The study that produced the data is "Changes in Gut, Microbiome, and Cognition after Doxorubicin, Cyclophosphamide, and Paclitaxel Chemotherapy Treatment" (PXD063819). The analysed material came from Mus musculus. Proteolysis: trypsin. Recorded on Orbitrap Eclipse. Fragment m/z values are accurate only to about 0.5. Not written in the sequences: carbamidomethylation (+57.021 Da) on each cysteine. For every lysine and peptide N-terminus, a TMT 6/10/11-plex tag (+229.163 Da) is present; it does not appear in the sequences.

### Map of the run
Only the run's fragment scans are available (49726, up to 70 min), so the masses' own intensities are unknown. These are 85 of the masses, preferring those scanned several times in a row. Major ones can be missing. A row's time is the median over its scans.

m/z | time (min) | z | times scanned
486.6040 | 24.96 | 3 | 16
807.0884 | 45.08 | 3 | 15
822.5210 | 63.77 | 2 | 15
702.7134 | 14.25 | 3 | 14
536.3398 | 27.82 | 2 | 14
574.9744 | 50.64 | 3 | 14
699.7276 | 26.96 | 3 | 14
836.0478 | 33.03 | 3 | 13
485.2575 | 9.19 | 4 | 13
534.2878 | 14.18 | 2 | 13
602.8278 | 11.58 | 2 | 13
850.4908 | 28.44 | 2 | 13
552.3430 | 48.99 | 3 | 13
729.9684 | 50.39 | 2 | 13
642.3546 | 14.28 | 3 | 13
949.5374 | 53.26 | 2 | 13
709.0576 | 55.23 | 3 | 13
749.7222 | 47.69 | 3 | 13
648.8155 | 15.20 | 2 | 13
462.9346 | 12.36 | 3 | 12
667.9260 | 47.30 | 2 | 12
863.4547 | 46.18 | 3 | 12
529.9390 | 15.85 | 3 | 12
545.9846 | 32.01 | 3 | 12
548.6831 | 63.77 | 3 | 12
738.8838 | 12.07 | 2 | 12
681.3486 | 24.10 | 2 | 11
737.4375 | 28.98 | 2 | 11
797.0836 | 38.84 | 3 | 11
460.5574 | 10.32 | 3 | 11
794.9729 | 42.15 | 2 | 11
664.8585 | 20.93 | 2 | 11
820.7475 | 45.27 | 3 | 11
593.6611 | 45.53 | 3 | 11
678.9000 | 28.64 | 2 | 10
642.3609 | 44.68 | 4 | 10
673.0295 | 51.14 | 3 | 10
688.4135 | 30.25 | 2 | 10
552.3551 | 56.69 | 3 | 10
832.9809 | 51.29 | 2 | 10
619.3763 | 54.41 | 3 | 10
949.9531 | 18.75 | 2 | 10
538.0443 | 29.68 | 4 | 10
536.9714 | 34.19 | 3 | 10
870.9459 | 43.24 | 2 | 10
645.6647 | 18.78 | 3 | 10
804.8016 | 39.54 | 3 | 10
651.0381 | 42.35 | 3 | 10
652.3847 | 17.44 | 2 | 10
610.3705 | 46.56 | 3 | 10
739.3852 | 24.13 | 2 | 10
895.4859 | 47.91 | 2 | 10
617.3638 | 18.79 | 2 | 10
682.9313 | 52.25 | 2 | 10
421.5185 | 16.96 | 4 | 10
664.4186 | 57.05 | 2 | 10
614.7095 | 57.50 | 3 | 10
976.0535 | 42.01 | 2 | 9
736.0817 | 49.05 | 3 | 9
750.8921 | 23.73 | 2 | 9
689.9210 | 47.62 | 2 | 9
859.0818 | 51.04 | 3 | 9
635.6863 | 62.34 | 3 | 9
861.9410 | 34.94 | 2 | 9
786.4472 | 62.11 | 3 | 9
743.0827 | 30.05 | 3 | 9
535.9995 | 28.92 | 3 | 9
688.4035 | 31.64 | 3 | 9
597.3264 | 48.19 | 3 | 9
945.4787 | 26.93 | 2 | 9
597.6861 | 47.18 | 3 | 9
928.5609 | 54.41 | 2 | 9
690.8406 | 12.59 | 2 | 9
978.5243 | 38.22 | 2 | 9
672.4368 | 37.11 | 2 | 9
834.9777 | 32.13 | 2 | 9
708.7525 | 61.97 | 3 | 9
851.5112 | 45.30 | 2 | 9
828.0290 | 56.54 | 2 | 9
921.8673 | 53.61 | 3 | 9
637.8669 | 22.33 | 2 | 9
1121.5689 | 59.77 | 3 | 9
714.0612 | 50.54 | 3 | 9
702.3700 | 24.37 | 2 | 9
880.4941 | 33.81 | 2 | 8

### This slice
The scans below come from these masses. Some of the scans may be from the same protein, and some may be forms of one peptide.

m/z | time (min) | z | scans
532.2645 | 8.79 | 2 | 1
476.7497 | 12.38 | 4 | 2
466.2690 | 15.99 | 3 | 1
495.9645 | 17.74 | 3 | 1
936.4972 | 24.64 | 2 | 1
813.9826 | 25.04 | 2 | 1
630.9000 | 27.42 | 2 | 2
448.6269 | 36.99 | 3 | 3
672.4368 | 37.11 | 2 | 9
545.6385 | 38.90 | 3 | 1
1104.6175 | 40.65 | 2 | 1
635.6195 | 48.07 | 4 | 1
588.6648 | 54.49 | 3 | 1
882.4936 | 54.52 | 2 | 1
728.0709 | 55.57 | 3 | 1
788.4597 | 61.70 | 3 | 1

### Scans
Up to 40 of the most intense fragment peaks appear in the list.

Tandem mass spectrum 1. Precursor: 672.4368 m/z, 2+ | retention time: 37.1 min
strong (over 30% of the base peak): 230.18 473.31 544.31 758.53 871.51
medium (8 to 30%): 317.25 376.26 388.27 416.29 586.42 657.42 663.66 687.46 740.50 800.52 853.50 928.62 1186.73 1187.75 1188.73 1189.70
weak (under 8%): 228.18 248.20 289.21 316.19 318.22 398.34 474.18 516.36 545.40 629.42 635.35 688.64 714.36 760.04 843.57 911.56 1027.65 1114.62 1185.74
Labelled peaks: 376.26 y1 +K | 473.31 y2 +P | 586.42 y3 +L | 687.46 y4 +T | 800.52 y5 +I | 928.62 y6 +Q | 1027.65 y7 +V | 317.25 b1 +S | 416.29 b2 +V | 544.31 b3 +Q | 657.42 b4 +I | 758.53 b5 +T | 871.51 b6 +L | 911.56 y6-NH3 | 398.34 b2-H2O | 740.50 b5-H2O | 853.50 b6-H2O | 289.21 a1 | 388.27 a2 | 516.36 a3 | 629.42 a4 | 843.57 a6 | 663.66 precursor-H2O^2 | 474.18 y2+i | 545.40 b3+i | 688.64 y4+i
Top candidate: SVQITLPK - confident

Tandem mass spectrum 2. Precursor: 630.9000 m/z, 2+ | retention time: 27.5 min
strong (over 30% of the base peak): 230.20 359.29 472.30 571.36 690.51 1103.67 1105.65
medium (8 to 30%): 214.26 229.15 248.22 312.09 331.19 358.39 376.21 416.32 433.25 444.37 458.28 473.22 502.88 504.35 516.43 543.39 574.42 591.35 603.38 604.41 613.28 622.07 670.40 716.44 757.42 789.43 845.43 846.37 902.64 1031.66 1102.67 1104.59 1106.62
Labelled peaks: 376.21 y1 +K | 433.25 y2 +G | 504.35 y3 +A | 591.35 y4 +S | 690.51 y5 +V | 789.43 y6 +V | 902.64 y7 +L | 359.29 b1 +E | 472.30 b2 +L | 571.36 b3 +V | 670.40 b4 +V | 757.42 b5 +S | 416.32 y2-NH3 | 331.19 a1 | 444.37 a2 | 543.39 a3 | 622.07 precursor-H2O^2 | 473.22 b2+i
Top candidate: ELVVSAGK - confident

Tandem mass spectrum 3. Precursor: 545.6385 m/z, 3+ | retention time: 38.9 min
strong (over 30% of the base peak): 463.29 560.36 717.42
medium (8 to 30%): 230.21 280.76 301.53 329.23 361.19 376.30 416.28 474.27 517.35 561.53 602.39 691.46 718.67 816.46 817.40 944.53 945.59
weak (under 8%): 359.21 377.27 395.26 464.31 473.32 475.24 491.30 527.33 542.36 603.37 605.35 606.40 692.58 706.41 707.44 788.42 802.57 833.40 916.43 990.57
Labelled peaks: 376.30 y1 +K | 463.29 y2 +S | 560.36 y3 +P | 280.76 y3^2 | 691.46 y4 +M | 517.35 y7^2 +DVQ | 361.19 b1 +M | 474.27 b2 +L | 602.39 b3 +Q | 717.42 b4 +D | 816.46 b5 +V | 944.53 b6 +Q | 542.36 y3-H2O | 377.27 y1+i | 464.31 y2+i | 475.24 b2+i | 561.53 y3+i | 603.37 b3+i | 692.58 y4+i | 817.40 b5+i | 945.59 b6+i
Top candidate: MLQDVQMPSK - confident

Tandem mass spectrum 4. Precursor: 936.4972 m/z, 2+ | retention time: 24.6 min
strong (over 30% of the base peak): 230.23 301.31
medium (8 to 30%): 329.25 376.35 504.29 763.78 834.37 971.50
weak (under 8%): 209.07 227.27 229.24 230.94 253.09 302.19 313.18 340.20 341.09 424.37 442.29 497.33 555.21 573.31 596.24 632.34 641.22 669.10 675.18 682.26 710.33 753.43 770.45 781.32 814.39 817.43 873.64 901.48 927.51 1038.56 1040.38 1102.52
Labelled peaks: 376.35 y1 +K | 504.29 y2 +Q | 632.34 y3 +Q | 834.37 y5 +AM | 971.50 y6 +H | 1102.52 y7 +M | 329.25 b1 +V | 770.45 b5 | 901.48 b6 +M | 1038.56 b7 +H | 817.43 y5-NH3 | 753.43 b5-NH3 | 301.31 a1 | 763.78 y11-H2O^2 or y11-NH3^2 | 927.51 precursor-H2O^2
Top candidate: VPENTMHAMQQK - confident

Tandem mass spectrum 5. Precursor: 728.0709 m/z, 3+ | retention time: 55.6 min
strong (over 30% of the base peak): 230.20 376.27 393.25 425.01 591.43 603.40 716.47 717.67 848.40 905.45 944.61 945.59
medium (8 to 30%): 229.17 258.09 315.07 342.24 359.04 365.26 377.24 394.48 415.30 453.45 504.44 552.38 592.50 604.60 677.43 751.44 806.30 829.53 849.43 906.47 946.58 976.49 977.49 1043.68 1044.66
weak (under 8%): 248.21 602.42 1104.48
Labelled peaks: 376.27 y1 +K | 504.44 y2 +Q | 591.43 y3 +S | 751.44 y4 +C | 848.40 y5 +P | 425.01 y5^2 | 905.45 y6 +G | 453.45 y6^2 | 976.49 y7 +A | 677.43 y10^2 +DVY | 393.25 b1 +Y | 603.40 b3 +PL | 829.53 b5 +LL | 415.30 b5^2 | 944.61 b6 +D | 1043.68 b7 +V | 365.26 a1 | 716.47 b4 or b11^2 | 377.24 y1+i | 592.50 y3+i | 604.60 b3+i | 849.43 y5+i | 906.47 y6+i | 945.59 b6+i | 977.49 y7+i | 1044.66 b7+i
Top candidate: YPLLLDVYAGPCSQK - confident

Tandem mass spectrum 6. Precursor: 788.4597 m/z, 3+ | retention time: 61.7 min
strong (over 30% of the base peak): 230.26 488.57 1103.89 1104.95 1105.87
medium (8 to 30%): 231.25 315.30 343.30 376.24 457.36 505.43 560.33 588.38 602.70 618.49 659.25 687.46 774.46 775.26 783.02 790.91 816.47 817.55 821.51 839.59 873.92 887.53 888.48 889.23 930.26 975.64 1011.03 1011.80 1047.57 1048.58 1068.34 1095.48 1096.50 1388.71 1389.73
Labelled peaks: 376.24 y1 +K | 505.43 y2 +E | 618.49 y3 +L | 975.64 y4 +K | 488.57 y4^2 | 602.70 y6^2 +LD | 659.25 y7^2 +L | 774.46 y9^2 +AC | 1011.03 y13^2 | 343.30 b1 +L | 457.36 b2 +N | 588.38 b3 +M | 687.46 b4 +V | 816.47 b5 +E | 887.53 b6 +A | 1047.57 b7 +C | 1388.71 b10 +LLD | 873.92 b11^2 +K | 930.26 b12^2 +L | 315.30 a1 | 817.55 b5+i | 1048.58 b7+i | 1389.73 b10+i
Top candidate: LNMVEACLLDKLEK - confident

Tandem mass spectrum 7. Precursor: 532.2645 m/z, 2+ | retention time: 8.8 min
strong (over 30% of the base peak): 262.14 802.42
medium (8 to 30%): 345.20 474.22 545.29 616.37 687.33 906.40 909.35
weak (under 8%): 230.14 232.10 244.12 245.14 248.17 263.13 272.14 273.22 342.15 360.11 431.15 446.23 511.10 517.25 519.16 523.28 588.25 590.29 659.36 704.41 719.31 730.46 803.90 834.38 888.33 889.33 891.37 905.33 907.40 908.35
Labelled peaks: 262.14 y2 +SR | 590.29 y6 | 719.31 y7 +E | 345.20 b1 +D | 474.22 b2 +E | 545.29 b3 +A | 616.37 b4 +A | 687.33 b5 +A | 802.42 b6 +D | 889.33 b7 +S | 244.12 y2-H2O | 245.14 y2-NH3 | 446.23 a2 | 517.25 a3 | 523.28 precursor-H2O^2
Top candidate: DEAAADSR - confident

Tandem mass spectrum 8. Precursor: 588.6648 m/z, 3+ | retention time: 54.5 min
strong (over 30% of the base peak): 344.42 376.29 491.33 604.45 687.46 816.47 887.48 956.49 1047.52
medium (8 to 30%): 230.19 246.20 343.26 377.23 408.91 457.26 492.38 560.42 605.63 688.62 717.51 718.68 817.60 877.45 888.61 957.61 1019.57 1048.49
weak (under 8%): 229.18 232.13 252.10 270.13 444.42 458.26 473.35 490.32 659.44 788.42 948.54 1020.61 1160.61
Relative to scan 6, the neutral mass is about 599.38 Da lighter. Recurring here: that scan's b1, b2, b4, b5, b6, b7 and y1.
Labelled peaks: 376.29 y1 +K | 491.33 y2 +D | 246.20 y2^2 | 604.45 y3 +L | 717.51 y4 +L | 877.45 y5 +C | 948.54 y6 +A | 343.26 b1 +L | 457.26 b2 +N | 229.18 b2^2 | 687.46 b4 +MV | 344.42 b4^2 | 816.47 b5 +E | 408.91 b5^2 | 887.48 b6 +A | 444.42 b6^2 | 1047.52 b7 +C | 1160.61 b8 +L | 473.35 y2-H2O | 560.42 a3 | 659.44 a4 | 788.42 a5 | 1019.57 a7 | 377.23 y1+i | 458.26 b2+i | 492.38 y2+i | 605.63 y3+i | 688.62 b4+i | 718.68 y4+i | 817.60 b5+i | 888.61 b6+i | 1048.49 b7+i
Top candidate: LNMVEACLLDK - confident

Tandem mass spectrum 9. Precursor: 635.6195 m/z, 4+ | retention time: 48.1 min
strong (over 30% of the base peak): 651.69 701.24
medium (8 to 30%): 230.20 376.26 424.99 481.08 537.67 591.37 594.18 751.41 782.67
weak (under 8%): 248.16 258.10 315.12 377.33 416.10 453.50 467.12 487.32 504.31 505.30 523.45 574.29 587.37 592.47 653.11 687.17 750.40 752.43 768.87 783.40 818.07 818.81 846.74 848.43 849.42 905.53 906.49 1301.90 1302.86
Relative to scan 5, the neutral mass is about 357.26 Da heavier. Shared peaks include scan 5's y1, y2, y3, y4, y5, y5^2 and y6. Moved by the same mass, divided by the ion's charge: that scan's b1 to 750.40 (b2 here), b5^2 to 594.18 (b6^2 here), b6 to 1301.90 (b7 here).
Labelled peaks: 376.26 y1 +K | 504.31 y2 +Q | 591.37 y3 +S | 751.41 y4 +C | 848.43 y5 +P | 424.99 y5^2 | 905.53 y6 +G | 587.37 b1 +K | 750.40 b2 +Y | 481.08 b4^2 +PL | 537.67 b5^2 +L | 594.18 b6^2 +L | 1301.90 b7 +D | 651.69 b7^2 | 701.24 b8^2 +V | 782.67 b9^2 +Y | 818.07 b10^2 +A | 487.32 y2-NH3 | 574.29 y3-NH3 | 377.33 y1+i | 505.30 y2+i | 592.47 y3+i | 752.43 y4+i | 849.42 y5+i | 906.49 y6+i | 1302.86 b7+i
Top candidate: KYPLLLDVYAGPCSQK - confident

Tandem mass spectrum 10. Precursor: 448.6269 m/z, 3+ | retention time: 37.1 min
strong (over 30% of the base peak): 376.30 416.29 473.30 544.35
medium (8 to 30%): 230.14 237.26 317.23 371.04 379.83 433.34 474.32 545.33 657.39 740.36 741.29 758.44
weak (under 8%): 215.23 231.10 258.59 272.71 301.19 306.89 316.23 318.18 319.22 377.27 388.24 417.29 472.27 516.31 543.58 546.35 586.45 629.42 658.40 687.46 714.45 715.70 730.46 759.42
The same neutral mass as scan 1, in a different charge state and at about the same time. The peaks in common include scan 1's b2, b3, b4, b5, y1, y2, y3 and y4.
Labelled peaks: 376.30 y1 +K | 473.30 y2 +P | 237.26 y2^2 | 586.45 y3 +L | 687.46 y4 +T | 317.23 b1 +S | 416.29 b2 +V | 544.35 b3 +Q | 657.39 b4 +I | 758.44 b5 +T | 379.83 b5^2 | 371.04 b5-H2O^2 | 388.24 a2 | 516.31 a3 | 377.27 y1+i | 417.29 b2+i | 474.32 y2+i | 545.33 b3+i | 658.40 b4+i | 759.42 b5+i
Top candidate: SVQITLPK - confident

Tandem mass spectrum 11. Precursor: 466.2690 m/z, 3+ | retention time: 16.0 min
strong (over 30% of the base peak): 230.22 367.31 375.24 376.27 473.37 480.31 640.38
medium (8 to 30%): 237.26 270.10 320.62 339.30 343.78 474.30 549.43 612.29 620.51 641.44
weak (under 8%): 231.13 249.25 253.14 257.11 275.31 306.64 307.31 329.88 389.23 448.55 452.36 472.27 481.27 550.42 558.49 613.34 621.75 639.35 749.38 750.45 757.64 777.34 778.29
Labelled peaks: 376.27 y1 +K | 473.37 y2 +P | 237.26 y2^2 | 620.51 y3 +F | 367.31 b1 +H | 480.31 b2 +I | 640.38 b3 +C | 320.62 b3^2 | 777.34 b4 +H | 389.23 b4^2 | 339.30 a1 | 452.36 a2 | 612.29 a3 | 474.30 y2+i | 481.27 b2+i | 641.44 b3+i | 778.29 b4+i
Top candidate: HICHFPK - confident

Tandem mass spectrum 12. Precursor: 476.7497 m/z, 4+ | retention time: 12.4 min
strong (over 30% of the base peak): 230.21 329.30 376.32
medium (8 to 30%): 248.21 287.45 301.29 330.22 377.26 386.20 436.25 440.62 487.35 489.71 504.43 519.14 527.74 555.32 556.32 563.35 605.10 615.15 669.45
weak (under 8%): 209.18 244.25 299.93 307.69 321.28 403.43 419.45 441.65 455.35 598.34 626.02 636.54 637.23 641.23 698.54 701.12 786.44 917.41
Relative to scan 4, the neutral mass is about 31.99 Da heavier. Shared peaks include that scan's b1, y1 and y2.
Labelled peaks: 376.32 y1 +K | 504.43 y2 +Q | 329.30 b1 +V | 555.32 b3 +PE | 669.45 b4 +N | 917.41 b6 +TM[Oxidation] | 527.74 b7^2 +H | 563.35 b8^2 +A | 701.12 b10^2 +M[Oxidation]Q | 487.35 y2-NH3 | 301.29 a1 | 377.26 y1+i | 556.32 b3+i
Top candidate: VPENTM[Oxidation]HAM[Oxidation]QQK - confident

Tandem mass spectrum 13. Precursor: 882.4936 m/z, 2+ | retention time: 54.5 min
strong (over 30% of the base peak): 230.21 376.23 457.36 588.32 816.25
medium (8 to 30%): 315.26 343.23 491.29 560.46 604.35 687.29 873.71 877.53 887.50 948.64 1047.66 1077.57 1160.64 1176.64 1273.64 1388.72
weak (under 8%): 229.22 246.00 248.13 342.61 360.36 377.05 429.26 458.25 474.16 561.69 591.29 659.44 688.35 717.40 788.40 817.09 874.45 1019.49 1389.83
The same neutral mass as scan 8, in a different charge state and at about the same time. Recurring here: scan 8's b7, b8, y1, y2, y3, y4, y5 and y6.
Labelled peaks: 376.23 y1 +K | 491.29 y2 +D | 604.35 y3 +L | 717.40 y4 +L | 877.53 y5 +C | 948.64 y6 +A | 1077.57 y7 +E | 1176.64 y8 +V | 343.23 b1 +L | 457.36 b2 +N | 588.32 b3 +M | 687.29 b4 +V | 816.25 b5 +E | 887.50 b6 +A | 1047.66 b7 +C | 1160.64 b8 +L | 1273.64 b9 +L | 1388.72 b10 +D | 315.26 a1 | 429.26 a2 | 560.46 a3 | 659.44 a4 | 788.40 a5 | 1019.49 a7 | 873.71 precursor-H2O^2 | 377.05 y1+i | 458.25 b2+i | 688.35 b4+i | 817.09 b5+i | 1389.83 b10+i
Top candidate: LNMVEACLLDK - confident

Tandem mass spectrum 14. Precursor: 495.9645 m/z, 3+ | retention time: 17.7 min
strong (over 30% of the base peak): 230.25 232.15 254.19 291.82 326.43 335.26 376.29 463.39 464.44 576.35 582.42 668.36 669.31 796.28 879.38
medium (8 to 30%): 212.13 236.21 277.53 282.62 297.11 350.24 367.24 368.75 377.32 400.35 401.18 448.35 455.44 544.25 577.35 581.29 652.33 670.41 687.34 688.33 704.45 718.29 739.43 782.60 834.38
Labelled peaks: 376.29 y1 +K | 463.39 y2 +S | 232.15 y2^2 | 576.35 y3 +L | 704.45 y4 +Q | 367.24 b1 +H | 582.42 b3 +SQ | 291.82 b3^2 | 335.26 b4^2 +S | 782.60 b5 +L | 400.35 y5-H2O^2 | 326.43 b4-H2O^2 | 377.32 y1+i | 577.35 y3+i
Top candidate: HSQSLQLSK - confident

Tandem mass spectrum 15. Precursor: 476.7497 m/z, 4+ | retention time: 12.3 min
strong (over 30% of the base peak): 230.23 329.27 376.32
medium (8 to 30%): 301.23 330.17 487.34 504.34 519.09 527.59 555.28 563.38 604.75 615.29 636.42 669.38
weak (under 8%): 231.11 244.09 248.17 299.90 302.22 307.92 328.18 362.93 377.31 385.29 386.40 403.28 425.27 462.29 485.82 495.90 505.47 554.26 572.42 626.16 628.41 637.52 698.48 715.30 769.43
Same precursor as scan 12 and at about the same time. Recurring here: scan 12's b1, b3, b4, b7^2, b8^2, y1 and y2.
Labelled peaks: 376.32 y1 +K | 504.34 y2 +Q | 329.27 b1 +V | 555.28 b3 +PE | 669.38 b4 +N | 527.59 b7^2 +TM[Oxidation]H | 563.38 b8^2 +A | 487.34 y2-NH3 | 615.29 y3-NH3 | 301.23 a1 | 377.31 y1+i | 505.47 y2+i
Top candidate: VPENTM[Oxidation]HAM[Oxidation]QQK - confident

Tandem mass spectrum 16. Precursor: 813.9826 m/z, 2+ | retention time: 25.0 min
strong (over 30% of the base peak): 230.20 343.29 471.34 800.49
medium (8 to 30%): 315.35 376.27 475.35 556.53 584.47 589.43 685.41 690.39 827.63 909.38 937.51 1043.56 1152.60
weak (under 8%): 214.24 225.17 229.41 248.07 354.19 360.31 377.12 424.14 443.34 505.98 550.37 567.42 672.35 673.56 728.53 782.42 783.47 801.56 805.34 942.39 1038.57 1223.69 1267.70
Labelled peaks: 376.27 y1 +K | 475.35 y2 +V | 589.43 y3 +N | 690.39 y4 +T | 827.63 y5 +H | 942.39 y6 +D | 1043.56 y7 +T | 343.29 b1 +I | 471.34 b2 +Q | 584.47 b3 +L | 685.41 b4 +T | 800.49 b5 +D | 937.51 b6 +H | 1038.57 b7 +T | 1152.60 b8 +N | 672.35 y4-H2O | 1267.70 y9-NH3 | 567.42 b3-NH3 | 782.42 b5-H2O | 783.47 b5-NH3 | 315.35 a1 | 443.34 a2 | 556.53 a3 | 1223.69 a9 | 377.12 y1+i | 801.56 b5+i
Top candidate: IQLTDHTNVK - confident

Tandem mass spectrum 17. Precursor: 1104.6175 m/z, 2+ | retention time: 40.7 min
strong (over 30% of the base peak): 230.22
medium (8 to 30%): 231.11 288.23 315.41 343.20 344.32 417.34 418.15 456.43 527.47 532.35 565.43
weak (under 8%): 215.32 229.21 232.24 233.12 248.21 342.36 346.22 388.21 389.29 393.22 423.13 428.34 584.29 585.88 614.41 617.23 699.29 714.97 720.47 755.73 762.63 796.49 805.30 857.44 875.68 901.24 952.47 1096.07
Labelled peaks: 288.23 y2 +LR | 417.34 y3 +E | 532.35 y4 +D | 343.20 b1 +I | 456.43 b2 +L | 527.47 b3 +A | 857.44 y7-H2O | 315.41 a1 | 428.34 a2 | 418.15 y3+i
Top candidate: ILAGDKNYITEDELR - confident

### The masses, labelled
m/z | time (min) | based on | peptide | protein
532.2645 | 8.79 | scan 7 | DEAAADSR | Dpp4
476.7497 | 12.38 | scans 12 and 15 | VPENTM[Oxidation]HAM[Oxidation]QQK | Actn1
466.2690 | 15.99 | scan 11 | HICHFPK | Dpp4
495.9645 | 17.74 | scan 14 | HSQSLQLSK | Kiaa0319l
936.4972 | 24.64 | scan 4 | VPENTMHAMQQK | Actn1
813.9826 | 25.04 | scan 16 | IQLTDHTNVK | Dpp4
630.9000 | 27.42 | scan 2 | ELVVSAGK | Kiaa0319l
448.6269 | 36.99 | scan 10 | SVQITLPK | Kiaa0319l
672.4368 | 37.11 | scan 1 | SVQITLPK | Kiaa0319l
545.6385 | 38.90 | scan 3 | MLQDVQMPSK | Dpp4
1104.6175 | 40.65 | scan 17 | ILAGDKNYITEDELR | Actn1
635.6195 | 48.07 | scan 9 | KYPLLLDVYAGPCSQK | Dpp4
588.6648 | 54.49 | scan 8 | LNMVEACLLDK | Ifi30
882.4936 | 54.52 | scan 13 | LNMVEACLLDK | Ifi30
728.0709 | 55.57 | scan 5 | YPLLLDVYAGPCSQK | Dpp4
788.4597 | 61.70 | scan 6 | LNMVEACLLDKLEK | Ifi30

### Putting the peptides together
- Scans 1, 2, 10 and 14: 3 peptides of Dyslexia-associated protein KIAA0319-like protein (Kiaa0319l, Q8K135). These scans cover residues 307-322 and 362-370 of its 1048 residues.
- Scans 3, 5, 7, 9, 11 and 16: 6 peptides of Dipeptidyl peptidase 4 (Dpp4, P28843). These scans cover residues 31-38, 377-383, 428-437, 497-506 and 533-548 of its 760 residues.
- Scans 4, 12, 15 and 17: 2 peptides of Alpha-actinin-1 (Actn1, Q7TPR4). These scans cover residues 301-312 and 835-849 of its 892 residues.
- Scans 6, 8 and 13: 2 peptides of Gamma-interferon-inducible lysosomal thiol reductase (Ifi30, Q9ESY9). These scans cover residues 123-136 of its 248 residues.